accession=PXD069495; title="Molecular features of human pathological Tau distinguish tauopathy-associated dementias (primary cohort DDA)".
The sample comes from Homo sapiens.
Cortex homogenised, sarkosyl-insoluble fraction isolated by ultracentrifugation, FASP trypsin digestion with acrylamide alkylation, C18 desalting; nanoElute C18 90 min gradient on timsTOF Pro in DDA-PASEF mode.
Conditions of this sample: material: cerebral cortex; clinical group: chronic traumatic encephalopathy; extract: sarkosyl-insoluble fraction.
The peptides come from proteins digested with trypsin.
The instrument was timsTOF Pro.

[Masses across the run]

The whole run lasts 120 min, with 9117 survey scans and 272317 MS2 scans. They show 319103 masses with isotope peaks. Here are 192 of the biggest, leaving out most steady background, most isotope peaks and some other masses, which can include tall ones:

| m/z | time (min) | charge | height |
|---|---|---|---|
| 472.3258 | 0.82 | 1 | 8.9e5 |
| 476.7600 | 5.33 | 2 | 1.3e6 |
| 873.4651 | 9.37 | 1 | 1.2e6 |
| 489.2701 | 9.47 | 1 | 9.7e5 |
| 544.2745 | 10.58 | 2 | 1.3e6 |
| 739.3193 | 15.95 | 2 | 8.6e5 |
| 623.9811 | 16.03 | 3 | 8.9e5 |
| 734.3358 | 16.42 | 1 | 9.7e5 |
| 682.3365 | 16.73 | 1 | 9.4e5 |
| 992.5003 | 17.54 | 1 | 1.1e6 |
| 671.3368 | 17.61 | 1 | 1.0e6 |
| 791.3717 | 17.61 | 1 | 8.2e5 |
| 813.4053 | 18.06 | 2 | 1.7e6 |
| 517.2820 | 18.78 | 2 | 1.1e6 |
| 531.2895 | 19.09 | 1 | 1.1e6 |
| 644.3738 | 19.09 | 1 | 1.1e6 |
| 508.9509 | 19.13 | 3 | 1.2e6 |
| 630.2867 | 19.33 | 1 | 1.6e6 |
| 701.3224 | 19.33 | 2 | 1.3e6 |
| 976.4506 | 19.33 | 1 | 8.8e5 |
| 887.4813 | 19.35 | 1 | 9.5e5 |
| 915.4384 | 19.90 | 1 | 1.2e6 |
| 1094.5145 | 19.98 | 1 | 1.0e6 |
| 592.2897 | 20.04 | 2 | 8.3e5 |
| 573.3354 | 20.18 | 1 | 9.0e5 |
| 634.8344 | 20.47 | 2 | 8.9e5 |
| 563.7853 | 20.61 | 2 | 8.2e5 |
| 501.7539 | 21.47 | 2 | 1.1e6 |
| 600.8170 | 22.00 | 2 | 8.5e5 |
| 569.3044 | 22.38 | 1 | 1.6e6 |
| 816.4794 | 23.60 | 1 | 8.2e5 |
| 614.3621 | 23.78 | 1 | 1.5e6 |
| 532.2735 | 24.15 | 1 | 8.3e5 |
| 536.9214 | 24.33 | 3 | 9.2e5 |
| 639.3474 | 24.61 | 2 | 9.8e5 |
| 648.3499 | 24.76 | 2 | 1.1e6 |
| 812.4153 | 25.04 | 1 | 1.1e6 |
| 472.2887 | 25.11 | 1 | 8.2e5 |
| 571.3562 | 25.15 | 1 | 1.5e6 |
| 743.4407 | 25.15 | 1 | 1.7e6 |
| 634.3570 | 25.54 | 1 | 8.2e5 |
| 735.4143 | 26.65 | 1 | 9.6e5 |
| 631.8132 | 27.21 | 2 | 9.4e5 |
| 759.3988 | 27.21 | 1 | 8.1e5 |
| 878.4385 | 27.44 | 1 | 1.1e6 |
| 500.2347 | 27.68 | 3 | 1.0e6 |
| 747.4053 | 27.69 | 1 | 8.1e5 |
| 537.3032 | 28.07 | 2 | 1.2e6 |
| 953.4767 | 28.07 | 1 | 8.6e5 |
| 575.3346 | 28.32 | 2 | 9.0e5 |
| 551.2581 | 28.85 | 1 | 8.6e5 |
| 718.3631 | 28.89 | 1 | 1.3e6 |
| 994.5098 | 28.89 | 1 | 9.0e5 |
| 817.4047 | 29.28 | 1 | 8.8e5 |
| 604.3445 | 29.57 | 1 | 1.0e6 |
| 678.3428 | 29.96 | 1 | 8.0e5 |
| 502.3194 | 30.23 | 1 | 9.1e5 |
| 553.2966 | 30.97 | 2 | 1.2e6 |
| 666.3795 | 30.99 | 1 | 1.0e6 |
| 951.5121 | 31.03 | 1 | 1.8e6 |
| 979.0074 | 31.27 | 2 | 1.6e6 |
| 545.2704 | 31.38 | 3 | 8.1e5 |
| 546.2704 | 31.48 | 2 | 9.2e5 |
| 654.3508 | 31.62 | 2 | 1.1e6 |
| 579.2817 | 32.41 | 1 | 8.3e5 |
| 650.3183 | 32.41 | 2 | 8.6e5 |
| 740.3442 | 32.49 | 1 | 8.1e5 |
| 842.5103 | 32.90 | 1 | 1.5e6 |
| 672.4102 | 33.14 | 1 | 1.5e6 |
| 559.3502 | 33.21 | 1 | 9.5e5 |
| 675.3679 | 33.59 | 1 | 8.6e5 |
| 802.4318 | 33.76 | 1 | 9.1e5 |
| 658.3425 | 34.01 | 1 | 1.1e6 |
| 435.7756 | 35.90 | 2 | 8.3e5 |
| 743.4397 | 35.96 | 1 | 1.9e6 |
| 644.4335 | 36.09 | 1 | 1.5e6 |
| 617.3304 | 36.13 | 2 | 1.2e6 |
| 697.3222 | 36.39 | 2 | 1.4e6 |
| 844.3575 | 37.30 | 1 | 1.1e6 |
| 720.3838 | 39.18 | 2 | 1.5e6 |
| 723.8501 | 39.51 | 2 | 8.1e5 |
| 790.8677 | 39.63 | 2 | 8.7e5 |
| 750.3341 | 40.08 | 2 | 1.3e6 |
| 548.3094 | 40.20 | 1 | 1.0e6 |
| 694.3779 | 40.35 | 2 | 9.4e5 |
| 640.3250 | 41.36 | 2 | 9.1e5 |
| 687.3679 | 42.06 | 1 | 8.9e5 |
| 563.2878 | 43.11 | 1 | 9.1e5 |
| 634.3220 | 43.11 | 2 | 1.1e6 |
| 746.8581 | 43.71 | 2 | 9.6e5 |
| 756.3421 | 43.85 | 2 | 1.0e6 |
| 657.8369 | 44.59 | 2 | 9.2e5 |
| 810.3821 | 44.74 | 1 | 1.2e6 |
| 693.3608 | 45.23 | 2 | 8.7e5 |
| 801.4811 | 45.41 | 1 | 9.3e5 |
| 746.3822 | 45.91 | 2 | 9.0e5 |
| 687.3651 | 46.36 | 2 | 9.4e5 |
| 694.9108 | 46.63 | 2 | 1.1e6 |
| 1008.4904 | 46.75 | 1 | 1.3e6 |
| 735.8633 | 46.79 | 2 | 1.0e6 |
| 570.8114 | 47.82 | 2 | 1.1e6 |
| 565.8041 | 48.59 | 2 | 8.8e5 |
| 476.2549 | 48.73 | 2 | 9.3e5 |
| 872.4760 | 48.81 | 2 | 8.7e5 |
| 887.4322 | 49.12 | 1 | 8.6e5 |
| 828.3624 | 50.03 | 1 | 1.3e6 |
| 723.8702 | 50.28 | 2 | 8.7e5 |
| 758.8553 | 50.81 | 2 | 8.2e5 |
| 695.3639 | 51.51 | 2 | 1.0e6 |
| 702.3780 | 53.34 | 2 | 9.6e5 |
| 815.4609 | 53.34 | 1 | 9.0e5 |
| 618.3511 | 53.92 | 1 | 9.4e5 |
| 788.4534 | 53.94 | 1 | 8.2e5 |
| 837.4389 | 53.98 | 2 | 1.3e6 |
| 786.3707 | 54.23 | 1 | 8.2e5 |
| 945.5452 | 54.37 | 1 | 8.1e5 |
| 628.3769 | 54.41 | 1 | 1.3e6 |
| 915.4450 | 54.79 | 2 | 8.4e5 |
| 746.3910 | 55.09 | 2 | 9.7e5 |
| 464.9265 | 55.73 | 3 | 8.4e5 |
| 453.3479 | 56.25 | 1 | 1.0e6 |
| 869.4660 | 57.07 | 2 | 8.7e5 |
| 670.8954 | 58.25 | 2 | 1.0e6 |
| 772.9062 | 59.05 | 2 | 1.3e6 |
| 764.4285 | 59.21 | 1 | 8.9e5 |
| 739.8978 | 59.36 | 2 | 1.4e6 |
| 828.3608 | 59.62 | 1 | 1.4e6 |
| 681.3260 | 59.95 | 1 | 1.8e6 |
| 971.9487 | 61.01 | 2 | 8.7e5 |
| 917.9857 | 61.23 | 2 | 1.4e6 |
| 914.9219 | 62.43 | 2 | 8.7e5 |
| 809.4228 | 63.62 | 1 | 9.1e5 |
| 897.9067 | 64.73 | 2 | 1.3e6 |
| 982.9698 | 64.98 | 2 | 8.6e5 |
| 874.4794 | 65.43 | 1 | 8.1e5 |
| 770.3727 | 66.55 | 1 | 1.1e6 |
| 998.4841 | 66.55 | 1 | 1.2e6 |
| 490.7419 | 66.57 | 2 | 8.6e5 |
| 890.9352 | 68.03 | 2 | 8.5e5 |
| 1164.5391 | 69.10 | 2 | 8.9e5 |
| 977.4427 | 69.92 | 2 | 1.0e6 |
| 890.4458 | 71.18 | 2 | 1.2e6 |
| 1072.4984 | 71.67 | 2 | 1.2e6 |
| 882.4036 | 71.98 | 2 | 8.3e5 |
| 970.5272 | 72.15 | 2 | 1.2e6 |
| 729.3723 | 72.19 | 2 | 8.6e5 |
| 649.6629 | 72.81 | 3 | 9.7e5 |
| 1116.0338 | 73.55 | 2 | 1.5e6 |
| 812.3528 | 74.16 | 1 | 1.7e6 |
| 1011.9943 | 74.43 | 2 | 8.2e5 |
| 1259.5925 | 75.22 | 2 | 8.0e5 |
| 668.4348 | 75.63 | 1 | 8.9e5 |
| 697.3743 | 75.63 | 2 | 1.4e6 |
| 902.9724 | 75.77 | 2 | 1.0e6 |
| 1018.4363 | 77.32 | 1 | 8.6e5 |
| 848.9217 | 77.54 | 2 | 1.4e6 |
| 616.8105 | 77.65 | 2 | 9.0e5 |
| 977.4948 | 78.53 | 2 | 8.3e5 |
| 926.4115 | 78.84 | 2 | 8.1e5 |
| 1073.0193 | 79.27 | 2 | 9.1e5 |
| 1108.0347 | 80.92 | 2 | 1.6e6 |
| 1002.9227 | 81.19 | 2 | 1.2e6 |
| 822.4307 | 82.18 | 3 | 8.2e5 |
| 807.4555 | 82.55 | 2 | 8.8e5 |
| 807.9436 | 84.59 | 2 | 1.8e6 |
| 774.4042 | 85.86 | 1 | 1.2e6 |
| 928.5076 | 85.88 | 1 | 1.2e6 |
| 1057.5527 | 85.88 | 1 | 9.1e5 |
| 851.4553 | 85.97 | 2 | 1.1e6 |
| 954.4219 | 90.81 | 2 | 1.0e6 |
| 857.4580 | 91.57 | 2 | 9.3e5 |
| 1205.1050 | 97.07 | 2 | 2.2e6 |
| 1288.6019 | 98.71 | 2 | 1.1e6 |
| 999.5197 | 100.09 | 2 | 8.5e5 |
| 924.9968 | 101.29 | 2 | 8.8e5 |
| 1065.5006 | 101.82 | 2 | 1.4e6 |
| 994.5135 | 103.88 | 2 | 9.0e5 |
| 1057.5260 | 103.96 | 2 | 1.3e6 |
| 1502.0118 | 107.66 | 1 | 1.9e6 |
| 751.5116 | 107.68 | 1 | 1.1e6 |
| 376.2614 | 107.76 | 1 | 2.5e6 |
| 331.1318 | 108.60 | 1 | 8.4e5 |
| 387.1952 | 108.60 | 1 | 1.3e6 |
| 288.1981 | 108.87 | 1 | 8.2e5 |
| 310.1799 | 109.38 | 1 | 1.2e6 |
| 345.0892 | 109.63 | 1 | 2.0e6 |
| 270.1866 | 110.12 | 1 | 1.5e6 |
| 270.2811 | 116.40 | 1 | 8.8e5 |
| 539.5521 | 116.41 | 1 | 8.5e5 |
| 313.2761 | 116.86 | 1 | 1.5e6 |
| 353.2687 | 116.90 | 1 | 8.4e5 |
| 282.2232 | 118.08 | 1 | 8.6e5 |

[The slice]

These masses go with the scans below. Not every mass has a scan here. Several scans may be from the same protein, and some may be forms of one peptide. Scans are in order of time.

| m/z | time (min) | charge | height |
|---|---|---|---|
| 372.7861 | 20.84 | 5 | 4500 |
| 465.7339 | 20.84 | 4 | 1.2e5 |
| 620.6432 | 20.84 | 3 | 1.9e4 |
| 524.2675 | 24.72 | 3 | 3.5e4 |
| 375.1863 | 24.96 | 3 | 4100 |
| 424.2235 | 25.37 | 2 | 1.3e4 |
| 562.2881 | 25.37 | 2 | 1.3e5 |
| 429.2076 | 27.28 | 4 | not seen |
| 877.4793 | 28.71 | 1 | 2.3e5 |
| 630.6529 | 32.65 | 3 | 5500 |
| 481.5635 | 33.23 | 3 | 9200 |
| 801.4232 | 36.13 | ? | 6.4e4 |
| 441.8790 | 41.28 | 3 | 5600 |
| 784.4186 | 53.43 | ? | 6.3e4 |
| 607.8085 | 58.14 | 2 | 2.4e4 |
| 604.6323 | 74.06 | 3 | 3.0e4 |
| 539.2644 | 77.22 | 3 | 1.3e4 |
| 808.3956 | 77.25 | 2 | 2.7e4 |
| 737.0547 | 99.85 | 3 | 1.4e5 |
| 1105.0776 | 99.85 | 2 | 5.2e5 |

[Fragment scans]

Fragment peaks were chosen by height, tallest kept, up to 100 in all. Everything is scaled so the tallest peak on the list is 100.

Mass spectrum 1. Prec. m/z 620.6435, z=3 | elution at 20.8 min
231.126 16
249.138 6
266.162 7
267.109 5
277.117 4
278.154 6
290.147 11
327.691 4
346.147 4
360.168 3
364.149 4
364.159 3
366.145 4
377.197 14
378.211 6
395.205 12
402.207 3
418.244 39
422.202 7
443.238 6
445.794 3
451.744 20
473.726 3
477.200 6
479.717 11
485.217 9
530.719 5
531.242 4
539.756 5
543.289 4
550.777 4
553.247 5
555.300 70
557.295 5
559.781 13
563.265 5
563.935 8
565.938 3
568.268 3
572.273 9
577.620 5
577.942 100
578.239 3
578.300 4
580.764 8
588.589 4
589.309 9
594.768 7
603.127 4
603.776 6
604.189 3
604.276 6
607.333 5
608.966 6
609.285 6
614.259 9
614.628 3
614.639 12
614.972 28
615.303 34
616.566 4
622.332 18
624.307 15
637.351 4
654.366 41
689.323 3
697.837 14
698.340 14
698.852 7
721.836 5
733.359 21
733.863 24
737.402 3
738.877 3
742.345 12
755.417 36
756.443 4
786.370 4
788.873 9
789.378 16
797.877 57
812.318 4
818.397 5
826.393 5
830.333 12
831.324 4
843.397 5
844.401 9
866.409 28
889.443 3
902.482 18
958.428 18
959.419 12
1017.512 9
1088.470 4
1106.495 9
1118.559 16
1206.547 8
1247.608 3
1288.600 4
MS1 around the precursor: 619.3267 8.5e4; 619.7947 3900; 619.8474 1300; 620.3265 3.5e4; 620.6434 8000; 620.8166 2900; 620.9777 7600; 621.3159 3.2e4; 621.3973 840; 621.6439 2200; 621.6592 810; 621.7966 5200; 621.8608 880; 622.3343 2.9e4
Fragment ions:
290.147 → y2
418.244 → y3
555.300 → y4
278.154 → y4^2
654.366 → y5
327.691 → y5^2
755.417 → y6
378.211 → y6^2
902.482 → y7
451.744 → y7^2
1017.512 → y8
1118.559 → y9
559.781 → y9^2
1247.608 → y10
624.307 → y10^2
697.837 → y11^2
733.359 → y12^2
797.877 → y13^2
866.409 → y14^2
577.942 → y14^3
266.162 → b2
395.205 → b3
742.345 → b6
843.397 → b7
422.202 → b7^2
958.428 → b8
479.717 → b8^2
553.247 → b9^2
1206.547 → b10
603.776 → b10^2
721.836 → b12^2
637.351 → y5-NH3
737.402 → y6-H2O
443.238 → y7-NH3^2
550.777 → y9-H2O^2
615.303 → y10-H2O^2
689.323 → y11-NH3^2
788.873 → y13-H2O^2
789.378 → y13-NH3^2
249.138 → b2-NH3
377.197 → b3-H2O
1088.470 → b9-NH3
594.768 → b10-H2O^2
1288.600 → b11-NH3
614.639 → parent-H2O^3
614.972 → parent-NH3^3
267.109 → int(HE)
277.117 → int(FE)
364.149 → int(TDF)
477.200 → int(EAFE)
485.217 → int(HEAF)
604.276 → b10^2 13C
698.340 → y11^2 13C
733.863 → y12^2 13C
Best hit: KHEAFETDFTVHKDR - confident, 99%

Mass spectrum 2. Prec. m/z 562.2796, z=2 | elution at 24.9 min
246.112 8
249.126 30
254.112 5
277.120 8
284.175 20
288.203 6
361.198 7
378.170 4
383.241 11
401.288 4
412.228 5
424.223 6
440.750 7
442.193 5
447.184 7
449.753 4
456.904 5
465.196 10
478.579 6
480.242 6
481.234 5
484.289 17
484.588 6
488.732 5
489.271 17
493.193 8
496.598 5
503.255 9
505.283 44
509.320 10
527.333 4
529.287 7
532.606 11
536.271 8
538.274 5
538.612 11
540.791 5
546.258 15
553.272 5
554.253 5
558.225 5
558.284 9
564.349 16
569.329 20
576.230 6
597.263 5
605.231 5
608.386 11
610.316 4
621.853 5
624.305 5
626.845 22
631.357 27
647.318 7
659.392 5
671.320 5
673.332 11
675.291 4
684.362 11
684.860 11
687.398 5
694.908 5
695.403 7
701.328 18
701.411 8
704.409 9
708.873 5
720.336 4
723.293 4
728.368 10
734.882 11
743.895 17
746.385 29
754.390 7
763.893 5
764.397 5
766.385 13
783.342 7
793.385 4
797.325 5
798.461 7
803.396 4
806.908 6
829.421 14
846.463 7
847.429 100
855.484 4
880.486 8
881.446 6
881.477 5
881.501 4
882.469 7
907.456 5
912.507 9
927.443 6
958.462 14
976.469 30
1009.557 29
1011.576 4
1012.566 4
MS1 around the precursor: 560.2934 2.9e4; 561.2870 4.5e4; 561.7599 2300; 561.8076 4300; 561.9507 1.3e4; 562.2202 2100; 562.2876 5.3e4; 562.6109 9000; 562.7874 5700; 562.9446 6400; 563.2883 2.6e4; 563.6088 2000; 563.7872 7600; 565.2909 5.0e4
Fragment ions:
284.175 → y2
383.241 → y3
484.289 → y4
631.357 → y5
746.385 → y6
847.429 → y7
424.223 → y7^2
976.469 → y8
488.732 → y8^2
277.120 → b2
378.170 → b3
493.193 → b4
728.368 → y6-H2O
829.421 → y7-H2O
958.462 → y8-H2O
723.293 → b6-H2O
249.126 → a2
465.196 → a4
553.272 → parent-H2O^2
Best hit: FETDFTVHK - confident, 99%

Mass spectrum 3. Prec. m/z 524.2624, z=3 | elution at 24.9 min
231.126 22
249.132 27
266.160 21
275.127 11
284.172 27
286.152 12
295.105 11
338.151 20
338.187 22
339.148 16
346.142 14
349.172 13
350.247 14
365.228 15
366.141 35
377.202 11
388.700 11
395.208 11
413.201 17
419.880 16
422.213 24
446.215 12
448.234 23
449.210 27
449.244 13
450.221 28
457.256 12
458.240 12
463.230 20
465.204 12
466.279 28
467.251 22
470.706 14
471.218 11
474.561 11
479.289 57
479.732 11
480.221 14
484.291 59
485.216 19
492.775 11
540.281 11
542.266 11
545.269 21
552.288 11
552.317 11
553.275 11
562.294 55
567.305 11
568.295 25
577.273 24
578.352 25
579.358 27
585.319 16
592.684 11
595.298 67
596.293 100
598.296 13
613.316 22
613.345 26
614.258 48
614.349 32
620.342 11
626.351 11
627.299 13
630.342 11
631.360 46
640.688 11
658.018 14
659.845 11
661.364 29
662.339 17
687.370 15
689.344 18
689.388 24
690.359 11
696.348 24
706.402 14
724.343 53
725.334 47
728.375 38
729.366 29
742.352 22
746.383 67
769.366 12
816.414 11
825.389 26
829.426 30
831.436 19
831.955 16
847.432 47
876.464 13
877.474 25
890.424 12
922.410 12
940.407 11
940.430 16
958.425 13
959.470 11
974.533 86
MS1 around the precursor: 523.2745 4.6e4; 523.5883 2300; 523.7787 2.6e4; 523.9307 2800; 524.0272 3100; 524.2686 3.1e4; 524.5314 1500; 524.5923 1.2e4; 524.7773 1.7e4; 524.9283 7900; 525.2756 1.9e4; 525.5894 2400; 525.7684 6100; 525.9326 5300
Relative to scan 1, the neutral mass is about 289.14 Da lighter. Shared peaks include that scan's b2 and b3. Shifted by that mass, divided by the ion's charge: scan 1's y10^2 to 479.732 (y8^2 here), y11^2 to 553.275 (y9^2 here).
Fragment ions:
284.172 → y2
484.291 → y4
631.360 → y5
746.383 → y6
847.432 → y7
479.732 → y8^2
553.275 → y9^2
266.160 → b2
395.208 → b3
613.316 → b5
724.343 → b6
825.389 → b7
413.201 → b7^2
940.407 → b8
470.706 → b8^2
365.228 → y3-H2O
466.279 → y4-H2O
613.345 → y5-H2O
728.375 → y6-H2O
729.366 → y6-NH3
829.426 → y7-H2O
471.218 → y8-NH3^2
249.132 → b2-NH3
448.234 → b4-H2O
449.210 → b4-NH3
595.298 → b5-H2O
596.293 → b5-NH3
922.410 → b8-H2O
585.319 → a5
696.348 → a6
485.216 → int(HEAF)
Best hit: KHEAFE(-h2o)TDFTVHK - leaning, 70%; or KHEAFET(-h2o)DFTVHK - doubtful, 10%
The peaks do not settle the modification site.

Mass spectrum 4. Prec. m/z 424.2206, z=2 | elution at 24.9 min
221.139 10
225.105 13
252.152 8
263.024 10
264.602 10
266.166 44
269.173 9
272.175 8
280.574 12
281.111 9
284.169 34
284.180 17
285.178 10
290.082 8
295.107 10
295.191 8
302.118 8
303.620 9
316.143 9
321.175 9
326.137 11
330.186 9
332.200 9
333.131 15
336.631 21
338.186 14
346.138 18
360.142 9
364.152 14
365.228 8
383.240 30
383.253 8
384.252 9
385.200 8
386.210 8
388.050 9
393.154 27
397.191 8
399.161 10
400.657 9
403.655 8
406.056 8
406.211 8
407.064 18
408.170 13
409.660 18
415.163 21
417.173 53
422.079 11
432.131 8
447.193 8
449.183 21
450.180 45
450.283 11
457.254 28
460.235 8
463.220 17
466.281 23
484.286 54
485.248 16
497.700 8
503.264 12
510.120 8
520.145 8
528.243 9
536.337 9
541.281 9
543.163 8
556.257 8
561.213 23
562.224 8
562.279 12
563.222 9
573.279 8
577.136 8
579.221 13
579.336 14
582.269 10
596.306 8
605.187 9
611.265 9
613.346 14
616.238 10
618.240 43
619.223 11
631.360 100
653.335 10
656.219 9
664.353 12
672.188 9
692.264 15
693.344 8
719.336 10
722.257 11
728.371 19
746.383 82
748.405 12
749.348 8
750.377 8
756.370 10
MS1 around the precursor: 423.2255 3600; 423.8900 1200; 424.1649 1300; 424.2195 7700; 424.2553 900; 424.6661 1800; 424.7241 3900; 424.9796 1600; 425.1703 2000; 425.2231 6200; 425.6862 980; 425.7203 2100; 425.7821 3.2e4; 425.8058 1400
Against scan 2, this peptide measures about 276.12 Da lighter. Recurring here: scan 2's y2, y3, y4, y5 and y6.
Fragment ions:
284.169 → y2
383.240 → y3
484.286 → y4
631.360 → y5
746.383 → y6
364.152 → b3
365.228 → y3-H2O
466.281 → y4-H2O
613.346 → y5-H2O
728.371 → y6-H2O
346.138 → b3-H2O
447.193 → b4-H2O
463.220 → int(DFTV)
485.248 → int(FTVH)
Best hit: TDFTVHK - confident, 98%

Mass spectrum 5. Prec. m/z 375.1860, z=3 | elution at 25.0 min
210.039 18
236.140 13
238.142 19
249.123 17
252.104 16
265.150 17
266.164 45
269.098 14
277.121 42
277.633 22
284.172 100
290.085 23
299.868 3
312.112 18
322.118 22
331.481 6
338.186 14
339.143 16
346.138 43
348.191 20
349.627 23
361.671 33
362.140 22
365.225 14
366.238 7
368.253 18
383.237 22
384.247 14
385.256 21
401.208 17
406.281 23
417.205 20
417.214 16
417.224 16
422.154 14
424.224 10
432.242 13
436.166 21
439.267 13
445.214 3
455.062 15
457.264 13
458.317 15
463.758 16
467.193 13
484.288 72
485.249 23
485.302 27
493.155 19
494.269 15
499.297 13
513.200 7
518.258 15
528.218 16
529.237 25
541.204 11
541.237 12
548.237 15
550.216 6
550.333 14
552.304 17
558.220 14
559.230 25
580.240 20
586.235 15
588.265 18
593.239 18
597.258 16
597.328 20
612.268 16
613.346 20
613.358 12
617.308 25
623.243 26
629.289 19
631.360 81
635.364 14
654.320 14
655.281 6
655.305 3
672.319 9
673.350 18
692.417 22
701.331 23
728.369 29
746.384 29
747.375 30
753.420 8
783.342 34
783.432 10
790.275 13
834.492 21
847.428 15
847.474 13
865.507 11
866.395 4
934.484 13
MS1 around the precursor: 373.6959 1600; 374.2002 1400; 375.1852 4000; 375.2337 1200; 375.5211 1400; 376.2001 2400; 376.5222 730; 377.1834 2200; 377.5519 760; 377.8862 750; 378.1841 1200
Same neutral mass as scan 2, at another charge and at about the same time. Recurring here: that scan's b2, y2, y3, y4, y5, y6, y7 and y7^2.
Fragment ions:
284.172 → y2
383.237 → y3
484.288 → y4
631.360 → y5
746.384 → y6
847.428 → y7
424.224 → y7^2
277.121 → b2
266.164 → y2-H2O
613.346 → y5-H2O
728.369 → y6-H2O
249.123 → a2
348.191 → int(FTV)
485.249 → int(FTVH)
Best hit: FETDFTVHK - confident, 99%

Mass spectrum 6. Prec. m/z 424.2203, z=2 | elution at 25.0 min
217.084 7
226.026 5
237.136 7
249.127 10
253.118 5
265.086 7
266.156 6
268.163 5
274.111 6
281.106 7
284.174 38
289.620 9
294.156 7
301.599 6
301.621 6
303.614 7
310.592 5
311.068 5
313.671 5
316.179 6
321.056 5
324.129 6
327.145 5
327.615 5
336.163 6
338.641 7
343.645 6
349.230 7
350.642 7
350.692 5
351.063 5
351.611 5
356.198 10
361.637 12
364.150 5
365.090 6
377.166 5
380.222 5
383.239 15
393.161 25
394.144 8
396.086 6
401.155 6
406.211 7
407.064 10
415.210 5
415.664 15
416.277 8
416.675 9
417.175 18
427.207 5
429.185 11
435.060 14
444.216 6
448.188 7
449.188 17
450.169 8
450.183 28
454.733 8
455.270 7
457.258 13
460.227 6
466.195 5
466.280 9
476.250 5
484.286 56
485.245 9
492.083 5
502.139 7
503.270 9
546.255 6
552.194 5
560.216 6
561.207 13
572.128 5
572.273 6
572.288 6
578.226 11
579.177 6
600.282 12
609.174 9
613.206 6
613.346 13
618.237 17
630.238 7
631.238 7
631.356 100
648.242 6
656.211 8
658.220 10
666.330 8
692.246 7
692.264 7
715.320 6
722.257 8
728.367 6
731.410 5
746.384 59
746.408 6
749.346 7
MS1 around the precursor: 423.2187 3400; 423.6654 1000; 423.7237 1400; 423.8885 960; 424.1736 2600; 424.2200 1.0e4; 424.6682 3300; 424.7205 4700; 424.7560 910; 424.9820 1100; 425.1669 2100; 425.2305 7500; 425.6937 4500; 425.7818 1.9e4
Same precursor as scan 4 and at about the same time. The peaks in common include scan 4's b3, y2, y3, y4, y5 and y6.
Fragment ions:
284.174 → y2
383.239 → y3
484.286 → y4
631.356 → y5
316.179 → y5^2
746.384 → y6
217.084 → b2
364.150 → b3
466.280 → y4-H2O
613.346 → y5-H2O
728.367 → y6-H2O
546.255 → b5-H2O
415.210 → parent-H2O^2
Best hit: TDFTVHK - fairly confident, 95%

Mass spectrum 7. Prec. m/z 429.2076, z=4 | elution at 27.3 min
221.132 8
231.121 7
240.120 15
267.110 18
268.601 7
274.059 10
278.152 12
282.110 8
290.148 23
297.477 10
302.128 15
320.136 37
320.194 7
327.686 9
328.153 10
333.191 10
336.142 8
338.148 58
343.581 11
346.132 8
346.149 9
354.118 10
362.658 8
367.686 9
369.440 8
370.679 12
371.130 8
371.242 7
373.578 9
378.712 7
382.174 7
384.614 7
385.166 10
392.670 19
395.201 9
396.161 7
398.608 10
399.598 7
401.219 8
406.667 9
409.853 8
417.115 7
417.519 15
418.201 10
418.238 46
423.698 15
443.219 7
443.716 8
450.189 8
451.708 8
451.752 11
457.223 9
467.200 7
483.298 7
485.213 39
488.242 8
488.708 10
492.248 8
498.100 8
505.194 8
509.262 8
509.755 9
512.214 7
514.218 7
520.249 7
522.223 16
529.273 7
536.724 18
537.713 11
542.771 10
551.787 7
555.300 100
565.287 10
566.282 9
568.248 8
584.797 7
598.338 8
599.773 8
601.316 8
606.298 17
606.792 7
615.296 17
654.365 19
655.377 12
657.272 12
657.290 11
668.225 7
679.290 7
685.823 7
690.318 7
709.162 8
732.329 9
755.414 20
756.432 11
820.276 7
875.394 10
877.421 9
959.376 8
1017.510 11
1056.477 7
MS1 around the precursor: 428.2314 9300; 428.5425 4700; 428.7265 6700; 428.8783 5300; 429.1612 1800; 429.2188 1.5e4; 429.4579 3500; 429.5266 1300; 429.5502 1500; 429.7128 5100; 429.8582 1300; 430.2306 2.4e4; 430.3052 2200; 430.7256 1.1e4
Relative to scan 1, the neutral mass is about 146.11 Da lighter. Shared peaks include that scan's y3, y4, y4^2, y5, y5^2, y6, y7^2 and y8. Moved by the same mass, divided by the ion's charge: that scan's b8^2 to 406.667 (b7^2 here).
Fragment ions:
290.148 → y2
418.238 → y3
555.300 → y4
278.152 → y4^2
654.365 → y5
327.686 → y5^2
755.414 → y6
451.752 → y7^2
1017.510 → y8
509.262 → y8^2
615.296 → y10^2
267.110 → b2
338.148 → b3
485.213 → b4
406.667 → b7^2
959.376 → b8
401.219 → y3-NH3
606.298 → y10-H2O^2
606.792 → y10-NH3^2
320.136 → b3-H2O
467.200 → b4-H2O
679.290 → b6-H2O
Best hit: HEAFET(-h2o)DFTVHKDR - tentative, 55%; or HEAFE(-h2o)TDFTVHKDR - doubtful, 30%
The peaks do not settle the modification site.

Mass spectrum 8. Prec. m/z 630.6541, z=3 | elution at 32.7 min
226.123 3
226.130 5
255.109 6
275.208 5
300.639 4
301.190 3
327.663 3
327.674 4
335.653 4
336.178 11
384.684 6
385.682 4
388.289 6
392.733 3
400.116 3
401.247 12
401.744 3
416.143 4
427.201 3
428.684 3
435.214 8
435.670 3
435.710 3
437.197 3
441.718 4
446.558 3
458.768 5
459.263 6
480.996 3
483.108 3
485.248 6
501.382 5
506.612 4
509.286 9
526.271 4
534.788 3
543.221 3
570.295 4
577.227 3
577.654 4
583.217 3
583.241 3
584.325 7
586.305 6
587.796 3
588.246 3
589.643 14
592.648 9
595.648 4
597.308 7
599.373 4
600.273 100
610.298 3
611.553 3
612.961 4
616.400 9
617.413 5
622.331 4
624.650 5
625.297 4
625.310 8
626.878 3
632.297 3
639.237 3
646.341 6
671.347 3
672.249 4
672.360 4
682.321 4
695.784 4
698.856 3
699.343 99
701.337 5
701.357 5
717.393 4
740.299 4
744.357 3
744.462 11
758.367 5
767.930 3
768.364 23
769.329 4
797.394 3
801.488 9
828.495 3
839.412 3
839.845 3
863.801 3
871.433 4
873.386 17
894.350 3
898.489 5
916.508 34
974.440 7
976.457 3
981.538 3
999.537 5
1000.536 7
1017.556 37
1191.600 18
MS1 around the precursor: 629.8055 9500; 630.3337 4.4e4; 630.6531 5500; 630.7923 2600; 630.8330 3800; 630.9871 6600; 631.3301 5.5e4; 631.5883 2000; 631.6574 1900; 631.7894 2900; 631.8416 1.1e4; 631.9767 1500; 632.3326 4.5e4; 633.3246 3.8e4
Fragment ions:
275.208 → y2
388.289 → y3
501.382 → y4
616.400 → y5
744.462 → y6
801.488 → y7
401.247 → y7^2
916.508 → y8
1017.556 → y9
509.286 → y9^2
1191.600 → y10
485.248 → b4
600.273 → b5
300.639 → b5^2
699.343 → b6
873.386 → b7
437.197 → b7^2
974.440 → b8
599.373 → y5-NH3
392.733 → y7-NH3^2
898.489 → y8-H2O
999.537 → y9-H2O
1000.536 → y9-NH3
587.796 → y10-NH3^2
255.109 → b2-NH3
583.241 → b5-NH3
682.321 → b6-NH3
428.684 → b7-NH3^2
671.347 → a6
624.650 → parent-H2O^3
416.143 → int(N(deam)GQD)
Best hit: DRVNDVC(pam)TN(deam)GQDLIKK - confident, 99%

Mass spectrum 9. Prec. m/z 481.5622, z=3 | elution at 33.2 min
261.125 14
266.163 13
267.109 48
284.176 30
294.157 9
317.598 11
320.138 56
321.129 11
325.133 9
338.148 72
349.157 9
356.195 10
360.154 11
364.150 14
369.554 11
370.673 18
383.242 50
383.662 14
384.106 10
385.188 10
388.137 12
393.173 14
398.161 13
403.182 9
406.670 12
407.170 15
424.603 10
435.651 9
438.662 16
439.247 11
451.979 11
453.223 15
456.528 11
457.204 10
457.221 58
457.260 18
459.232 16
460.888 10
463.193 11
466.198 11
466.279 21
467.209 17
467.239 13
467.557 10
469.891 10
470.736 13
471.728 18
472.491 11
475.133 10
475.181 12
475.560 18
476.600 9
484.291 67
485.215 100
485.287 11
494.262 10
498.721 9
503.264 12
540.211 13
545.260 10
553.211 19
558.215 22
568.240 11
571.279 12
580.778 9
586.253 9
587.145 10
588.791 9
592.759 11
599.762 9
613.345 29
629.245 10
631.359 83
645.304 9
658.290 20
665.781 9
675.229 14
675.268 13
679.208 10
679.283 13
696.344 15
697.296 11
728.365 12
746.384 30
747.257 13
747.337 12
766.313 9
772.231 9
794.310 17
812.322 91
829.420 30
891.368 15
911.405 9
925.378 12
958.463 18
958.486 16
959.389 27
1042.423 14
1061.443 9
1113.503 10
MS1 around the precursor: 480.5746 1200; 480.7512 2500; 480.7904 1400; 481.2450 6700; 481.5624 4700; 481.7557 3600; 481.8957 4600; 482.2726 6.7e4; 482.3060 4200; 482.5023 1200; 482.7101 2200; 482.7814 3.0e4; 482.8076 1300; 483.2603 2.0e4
Compared with scan 2, the neutral mass is about 319.12 Da heavier. The peaks in common include scan 2's y2, y3, y4, y5 and y6. Shifted by that mass: scan 2's b3 to 697.296 (b6 here), b4 to 812.322 (b7 here).
Fragment ions:
284.176 → y2
383.242 → y3
484.291 → y4
631.359 → y5
746.384 → y6
829.420 → y7
958.463 → y8
588.791 → y10^2
267.109 → b2
338.148 → b3
485.215 → b4
697.296 → b6
349.157 → b6^2
812.322 → b7
406.670 → b7^2
959.389 → b8
266.163 → y2-H2O
466.279 → y4-H2O
613.345 → y5-H2O
728.365 → y6-H2O
470.736 → y8-H2O^2
320.138 → b3-H2O
467.209 → b4-H2O
679.283 → b6-H2O
794.310 → b7-H2O
1042.423 → b9-H2O
457.221 → a4
475.560 → parent-H2O^3
360.154 → int(FET(-h2o))
364.150 → int(DFT)
475.181 → int(FET(-h2o)D)
Best hit: HEAFET(-h2o)DFTVHK - leaning, 80%; or HEAFE(-h2o)TDFTVHK - doubtful, 5%
The peaks do not settle the modification site.

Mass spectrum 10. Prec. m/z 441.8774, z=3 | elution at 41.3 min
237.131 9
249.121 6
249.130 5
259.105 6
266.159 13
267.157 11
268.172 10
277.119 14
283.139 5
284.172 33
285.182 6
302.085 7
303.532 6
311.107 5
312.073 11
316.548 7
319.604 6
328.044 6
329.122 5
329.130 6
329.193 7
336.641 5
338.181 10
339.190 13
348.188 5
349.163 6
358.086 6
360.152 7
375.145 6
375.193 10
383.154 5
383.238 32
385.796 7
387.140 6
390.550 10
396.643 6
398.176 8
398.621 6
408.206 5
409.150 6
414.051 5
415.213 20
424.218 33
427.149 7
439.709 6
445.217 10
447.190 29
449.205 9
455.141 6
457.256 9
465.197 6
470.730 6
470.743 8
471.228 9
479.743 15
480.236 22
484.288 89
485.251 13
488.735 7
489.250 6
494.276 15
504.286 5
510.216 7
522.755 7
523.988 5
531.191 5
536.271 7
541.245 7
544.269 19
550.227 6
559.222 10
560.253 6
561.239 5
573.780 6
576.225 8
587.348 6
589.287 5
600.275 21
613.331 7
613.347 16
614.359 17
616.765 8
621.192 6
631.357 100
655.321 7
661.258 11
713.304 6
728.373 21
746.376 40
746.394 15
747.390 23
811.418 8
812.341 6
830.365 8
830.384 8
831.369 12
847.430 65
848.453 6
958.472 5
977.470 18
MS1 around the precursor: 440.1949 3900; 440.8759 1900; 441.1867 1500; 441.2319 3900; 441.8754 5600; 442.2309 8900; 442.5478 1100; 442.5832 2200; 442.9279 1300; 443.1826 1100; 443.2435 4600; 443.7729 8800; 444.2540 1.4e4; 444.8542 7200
Against scan 2, this peptide measures about 200.07 Da heavier. The peaks in common include that scan's y2, y3, y4, y5, y6, y7, y7^2 and y8^2.
Fragment ions:
284.172 → y2
383.238 → y3
484.288 → y4
631.357 → y5
746.376 → y6
847.430 → y7
424.218 → y7^2
488.735 → y8^2
266.159 → y2-H2O
613.347 → y5-H2O
728.373 → y6-H2O
415.213 → y7-H2O^2
958.472 → y8-H2O
479.743 → y8-H2O^2
589.287 → y10-NH3^2
249.121 → int(FT)
259.105 → int(FE-H2O)
277.119 → int(FE)
338.181 → int(TVH)
348.188 → int(FTV)
449.205 → int(AFET)
465.197 → int(TDFT)
485.251 → int(FTVH)
Best hit: EAFETDFTVHK - confident, 99%

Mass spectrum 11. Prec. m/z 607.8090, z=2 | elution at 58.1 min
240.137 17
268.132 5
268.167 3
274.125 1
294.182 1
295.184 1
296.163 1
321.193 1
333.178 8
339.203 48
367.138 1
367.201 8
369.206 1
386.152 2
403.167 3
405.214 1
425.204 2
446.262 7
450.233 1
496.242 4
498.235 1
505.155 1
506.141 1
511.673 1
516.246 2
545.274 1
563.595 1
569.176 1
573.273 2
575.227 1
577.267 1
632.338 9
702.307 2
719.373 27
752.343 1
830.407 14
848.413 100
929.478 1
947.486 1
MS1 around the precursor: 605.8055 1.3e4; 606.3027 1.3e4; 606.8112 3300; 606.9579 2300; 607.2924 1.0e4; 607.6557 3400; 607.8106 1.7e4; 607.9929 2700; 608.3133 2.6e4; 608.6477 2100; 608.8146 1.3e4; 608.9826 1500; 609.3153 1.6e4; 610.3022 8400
Fragment ions:
333.178 → y3
446.262 → y4
632.338 → y5
719.373 → y6
848.413 → y7
947.486 → y8
268.132 → b3
367.201 → b4
496.242 → b5
830.407 → y7-H2O
929.478 → y8-H2O
240.137 → a3
339.203 → a4
296.163 → int(D(-h2o)VV)
425.204 → int(D(-h2o)VVE)
516.246 → int(ESWI)
Best hit: AD(-h2o)VVESWIGEK - fairly confident, 85%

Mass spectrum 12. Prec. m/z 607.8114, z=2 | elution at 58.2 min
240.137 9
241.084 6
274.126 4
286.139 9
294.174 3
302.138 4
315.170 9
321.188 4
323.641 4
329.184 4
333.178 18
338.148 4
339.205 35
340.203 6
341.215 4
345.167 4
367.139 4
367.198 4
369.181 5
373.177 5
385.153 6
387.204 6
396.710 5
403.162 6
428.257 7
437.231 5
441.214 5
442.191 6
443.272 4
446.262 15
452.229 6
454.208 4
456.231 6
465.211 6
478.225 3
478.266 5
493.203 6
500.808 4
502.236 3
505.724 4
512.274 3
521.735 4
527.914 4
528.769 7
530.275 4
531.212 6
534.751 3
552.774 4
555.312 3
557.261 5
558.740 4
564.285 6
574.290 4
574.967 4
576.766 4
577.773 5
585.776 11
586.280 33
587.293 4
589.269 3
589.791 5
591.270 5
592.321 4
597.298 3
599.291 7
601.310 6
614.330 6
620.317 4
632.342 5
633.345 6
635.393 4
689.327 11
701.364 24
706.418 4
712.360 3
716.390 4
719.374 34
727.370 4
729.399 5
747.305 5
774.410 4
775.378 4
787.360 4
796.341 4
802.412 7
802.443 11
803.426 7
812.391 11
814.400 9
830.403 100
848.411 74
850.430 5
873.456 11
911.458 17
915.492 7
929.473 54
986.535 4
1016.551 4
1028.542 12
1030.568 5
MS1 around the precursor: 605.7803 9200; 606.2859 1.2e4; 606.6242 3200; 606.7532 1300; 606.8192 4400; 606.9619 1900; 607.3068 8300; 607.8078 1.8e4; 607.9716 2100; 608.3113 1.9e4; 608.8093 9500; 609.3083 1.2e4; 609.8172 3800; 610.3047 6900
Fragment ions: -
Best hit: no peptide assigned

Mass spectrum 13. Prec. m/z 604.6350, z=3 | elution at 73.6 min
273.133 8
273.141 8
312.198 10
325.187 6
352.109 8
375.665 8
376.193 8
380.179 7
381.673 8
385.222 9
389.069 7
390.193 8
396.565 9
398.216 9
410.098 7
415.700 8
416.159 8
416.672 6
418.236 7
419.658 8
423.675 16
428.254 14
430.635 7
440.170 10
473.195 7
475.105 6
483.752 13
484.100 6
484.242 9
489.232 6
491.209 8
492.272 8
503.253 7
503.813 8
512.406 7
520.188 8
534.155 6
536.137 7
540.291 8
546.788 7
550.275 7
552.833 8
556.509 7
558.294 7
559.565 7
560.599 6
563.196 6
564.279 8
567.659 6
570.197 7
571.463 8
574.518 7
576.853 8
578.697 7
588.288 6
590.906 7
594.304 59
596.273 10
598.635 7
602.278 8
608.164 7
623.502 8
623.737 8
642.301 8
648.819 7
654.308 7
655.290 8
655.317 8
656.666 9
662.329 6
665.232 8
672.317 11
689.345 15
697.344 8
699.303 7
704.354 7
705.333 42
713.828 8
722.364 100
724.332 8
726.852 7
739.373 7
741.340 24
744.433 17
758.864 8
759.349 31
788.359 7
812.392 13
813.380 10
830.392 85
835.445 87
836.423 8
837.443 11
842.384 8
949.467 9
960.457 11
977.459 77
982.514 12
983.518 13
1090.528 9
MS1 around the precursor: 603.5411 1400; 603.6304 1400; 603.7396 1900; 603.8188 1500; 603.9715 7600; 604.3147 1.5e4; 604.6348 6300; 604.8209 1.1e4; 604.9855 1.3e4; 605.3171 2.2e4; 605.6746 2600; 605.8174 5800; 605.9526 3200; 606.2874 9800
Fragment ions:
594.304 → y4
722.364 → y5
835.445 → y6
982.514 → y7
428.254 → b4
672.317 → b6
759.349 → b7
380.179 → b7^2
830.392 → b8
415.700 → b8^2
977.459 → b9
489.232 → b9^2
1090.528 → b10
705.333 → y5-NH3
654.308 → b6-H2O
655.290 → b6-NH3
741.340 → b7-H2O
812.392 → b8-H2O
949.467 → a9
598.635 → parent-H2O^3
983.518 → y7 13C
Best hit: AKLDEN(deam)SAFLQFNWK - fairly confident, 95%

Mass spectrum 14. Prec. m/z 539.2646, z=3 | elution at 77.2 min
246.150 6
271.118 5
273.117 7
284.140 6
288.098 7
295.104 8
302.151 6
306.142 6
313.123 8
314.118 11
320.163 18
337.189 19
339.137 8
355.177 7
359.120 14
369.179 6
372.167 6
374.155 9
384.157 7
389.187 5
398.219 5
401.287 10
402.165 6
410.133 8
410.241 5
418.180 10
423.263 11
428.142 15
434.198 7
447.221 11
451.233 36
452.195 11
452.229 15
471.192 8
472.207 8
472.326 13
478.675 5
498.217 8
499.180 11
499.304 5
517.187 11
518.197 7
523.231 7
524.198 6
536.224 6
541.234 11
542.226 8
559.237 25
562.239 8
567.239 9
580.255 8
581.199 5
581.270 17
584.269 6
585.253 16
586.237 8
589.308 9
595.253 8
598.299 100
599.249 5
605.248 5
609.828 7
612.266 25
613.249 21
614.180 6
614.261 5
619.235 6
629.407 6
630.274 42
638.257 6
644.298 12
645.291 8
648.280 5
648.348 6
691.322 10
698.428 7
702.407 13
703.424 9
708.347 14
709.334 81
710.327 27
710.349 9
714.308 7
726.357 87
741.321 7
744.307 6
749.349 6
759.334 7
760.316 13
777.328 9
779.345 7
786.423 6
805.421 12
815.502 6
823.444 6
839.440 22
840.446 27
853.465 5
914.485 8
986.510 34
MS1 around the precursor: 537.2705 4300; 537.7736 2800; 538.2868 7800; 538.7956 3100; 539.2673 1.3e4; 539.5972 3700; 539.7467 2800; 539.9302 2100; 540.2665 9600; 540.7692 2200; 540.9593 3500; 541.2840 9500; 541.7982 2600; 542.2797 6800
Fragment ions:
337.189 → y2
451.233 → y3
598.299 → y4
726.357 → y5
839.440 → y6
986.510 → y7
472.207 → b4
559.237 → b5
630.274 → b6
320.163 → y2-NH3
434.198 → y3-NH3
581.270 → y4-NH3
709.334 → y5-NH3
541.234 → b5-H2O
612.266 → b6-H2O
613.249 → b6-NH3
759.334 → b7-H2O
760.316 → b7-NH3
359.120 → int(DEN)
402.165 → int(ENSA)
452.195 → int(FNW(kyn))
580.255 → int(QFNW(kyn))
Best hit: LDENSAFLQFNW(kyn)K - fairly confident, 85%

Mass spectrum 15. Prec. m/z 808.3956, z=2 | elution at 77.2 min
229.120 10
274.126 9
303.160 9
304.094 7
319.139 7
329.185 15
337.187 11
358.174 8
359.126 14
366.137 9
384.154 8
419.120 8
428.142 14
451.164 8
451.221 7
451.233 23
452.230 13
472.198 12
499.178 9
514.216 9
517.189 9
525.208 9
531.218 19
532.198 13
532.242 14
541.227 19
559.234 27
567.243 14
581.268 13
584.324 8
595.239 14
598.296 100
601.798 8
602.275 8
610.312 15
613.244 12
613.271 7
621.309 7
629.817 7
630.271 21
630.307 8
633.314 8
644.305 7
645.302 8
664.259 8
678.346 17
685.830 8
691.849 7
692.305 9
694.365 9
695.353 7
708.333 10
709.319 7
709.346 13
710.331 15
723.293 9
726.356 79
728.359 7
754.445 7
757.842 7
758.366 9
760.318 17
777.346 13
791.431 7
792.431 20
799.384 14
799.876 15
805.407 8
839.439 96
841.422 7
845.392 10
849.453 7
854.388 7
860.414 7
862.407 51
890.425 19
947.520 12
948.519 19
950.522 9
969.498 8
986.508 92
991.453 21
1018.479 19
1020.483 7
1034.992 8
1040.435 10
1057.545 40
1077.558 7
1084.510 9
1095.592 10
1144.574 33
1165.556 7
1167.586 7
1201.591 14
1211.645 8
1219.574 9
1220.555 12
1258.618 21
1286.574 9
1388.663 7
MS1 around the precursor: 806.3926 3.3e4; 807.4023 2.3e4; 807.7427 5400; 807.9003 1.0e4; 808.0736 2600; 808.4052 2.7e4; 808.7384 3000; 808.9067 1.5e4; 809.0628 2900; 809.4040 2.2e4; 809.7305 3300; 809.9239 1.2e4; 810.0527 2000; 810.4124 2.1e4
Same neutral mass as scan 14, at another charge and at about the same time. Recurring here: scan 14's b5, b6, y2, y3, y4, y5, y6 and y7.
Fragment ions:
337.187 → y2
451.233 → y3
598.296 → y4
726.356 → y5
839.439 → y6
986.508 → y7
1057.545 → y8
1144.574 → y9
1258.618 → y10
629.817 → y10^2
229.120 → b2
472.198 → b4
559.234 → b5
630.271 → b6
777.346 → b7
890.425 → b8
1018.479 → b9
1165.556 → b10
581.268 → y4-NH3
685.830 → y11-NH3^2
541.227 → b5-H2O
613.244 → b6-NH3
760.318 → b7-NH3
602.275 → a6
799.384 → parent-H2O^2
799.876 → parent-NH3^2
Best hit: LDENSAFLQFNW(kyn)K - fairly confident, 90%

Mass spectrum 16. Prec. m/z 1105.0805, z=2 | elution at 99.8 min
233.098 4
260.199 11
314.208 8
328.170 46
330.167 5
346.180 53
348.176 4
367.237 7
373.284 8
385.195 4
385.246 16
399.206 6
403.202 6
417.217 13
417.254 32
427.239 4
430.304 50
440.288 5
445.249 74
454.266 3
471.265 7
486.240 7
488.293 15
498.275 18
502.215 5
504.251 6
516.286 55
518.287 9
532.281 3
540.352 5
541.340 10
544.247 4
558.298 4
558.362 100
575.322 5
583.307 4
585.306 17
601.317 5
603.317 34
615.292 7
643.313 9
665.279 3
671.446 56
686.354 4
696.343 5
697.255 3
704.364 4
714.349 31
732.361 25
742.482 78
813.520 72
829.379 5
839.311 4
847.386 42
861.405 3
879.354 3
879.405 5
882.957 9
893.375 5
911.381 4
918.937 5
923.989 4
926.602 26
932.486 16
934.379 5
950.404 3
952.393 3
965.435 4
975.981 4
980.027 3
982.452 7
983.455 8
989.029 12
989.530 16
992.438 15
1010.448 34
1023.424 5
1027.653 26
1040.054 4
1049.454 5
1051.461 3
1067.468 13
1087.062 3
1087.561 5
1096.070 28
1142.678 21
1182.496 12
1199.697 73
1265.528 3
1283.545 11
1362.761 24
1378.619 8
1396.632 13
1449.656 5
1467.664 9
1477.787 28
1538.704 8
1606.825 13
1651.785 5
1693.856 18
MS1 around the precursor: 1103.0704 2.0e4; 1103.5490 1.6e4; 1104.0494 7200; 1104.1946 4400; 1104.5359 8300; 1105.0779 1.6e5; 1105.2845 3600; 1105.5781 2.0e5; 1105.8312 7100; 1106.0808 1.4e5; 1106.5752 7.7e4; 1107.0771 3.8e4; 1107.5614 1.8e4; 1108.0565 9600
Fragment ions:
260.199 → y2
373.284 → y3
430.304 → y4
558.362 → y5
671.446 → y6
742.482 → y7
813.520 → y8
926.602 → y9
1027.653 → y10
1142.678 → y11
1199.697 → y12
1362.761 → y13
1477.787 → y14
1606.825 → y15
1693.856 → y16
882.957 → y17^2
932.486 → y18^2
989.029 → y19^2
233.098 → b2
346.180 → b3
445.249 → b4
516.286 → b5
603.317 → b6
732.361 → b7
847.386 → b8
1010.448 → b9
1067.468 → b10
1182.496 → b11
1283.545 → b12
1396.632 → b13
1467.664 → b14
1538.704 → b15
1651.785 → b16
541.340 → y5-NH3
980.027 → y19-H2O^2
328.170 → b3-H2O
427.239 → b4-H2O
498.275 → b5-H2O
585.306 → b6-H2O
714.349 → b7-H2O
829.379 → b8-H2O
992.438 → b9-H2O
1049.454 → b10-H2O
1265.528 → b12-H2O
1378.619 → b13-H2O
1449.656 → b14-H2O
417.254 → a4
488.293 → a5
575.322 → a6
704.364 → a7
982.452 → a9
1096.070 → parent-H2O^2
314.208 → int(TLV)
330.167 → int(DTL)
385.246 → int(TLVA)
983.455 → a9 13C
989.530 → y19^2 13C
Best hit: MTLVASEDYGDTLAAIQGLLK - confident, 99%

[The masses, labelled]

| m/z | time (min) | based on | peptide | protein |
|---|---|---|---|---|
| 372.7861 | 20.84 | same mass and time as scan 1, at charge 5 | KHEAFETDFTVHKDR | SPTAN1 |
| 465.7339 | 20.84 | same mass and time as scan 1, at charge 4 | KHEAFETDFTVHKDR | SPTAN1 |
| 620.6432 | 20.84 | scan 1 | KHEAFETDFTVHKDR | SPTAN1 |
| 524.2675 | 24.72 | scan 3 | KHEAFE(-h2o)TDFTVHK (site uncertain) | SPTAN1 |
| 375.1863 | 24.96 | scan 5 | FETDFTVHK | SPTAN1 |
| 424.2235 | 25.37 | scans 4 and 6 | TDFTVHK | SPTAN1 |
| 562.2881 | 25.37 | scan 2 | FETDFTVHK | SPTAN1 |
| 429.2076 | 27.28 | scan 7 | HEAFET(-h2o)DFTVHKDR (site uncertain) | SPTAN1 |
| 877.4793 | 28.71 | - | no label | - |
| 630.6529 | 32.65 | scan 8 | DRVNDVC(pam)TN(deam)GQDLIKK | SPTAN1 |
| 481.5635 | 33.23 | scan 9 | HEAFET(-h2o)DFTVHK (site uncertain) | SPTAN1 |
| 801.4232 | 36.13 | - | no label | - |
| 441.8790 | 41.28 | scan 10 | EAFETDFTVHK | SPTAN1 |
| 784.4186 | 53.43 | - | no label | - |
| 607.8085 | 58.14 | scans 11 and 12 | AD(-h2o)VVESWIGEK | SPTAN1 |
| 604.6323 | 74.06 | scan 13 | AKLDEN(deam)SAFLQFNWK | SPTAN1 |
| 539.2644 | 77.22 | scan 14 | LDENSAFLQFNW(kyn)K | SPTAN1 |
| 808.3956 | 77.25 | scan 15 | LDENSAFLQFNW(kyn)K | SPTAN1 |
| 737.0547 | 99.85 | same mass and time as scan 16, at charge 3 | MTLVASEDYGDTLAAIQGLLK | SPTAN1 |
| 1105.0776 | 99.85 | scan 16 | MTLVASEDYGDTLAAIQGLLK | SPTAN1 |

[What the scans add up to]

- Scans 1, 2, 3, 4, 5, 6, 7, 8, 9, 10, 11, 13, 14, 15 and 16: 12 peptides of Spectrin alpha chain, non-erythrocytic 1 (SPTAN1, Q13813). These scans cover residues 1890-1939 and 1970-1995 of its 2472 residues.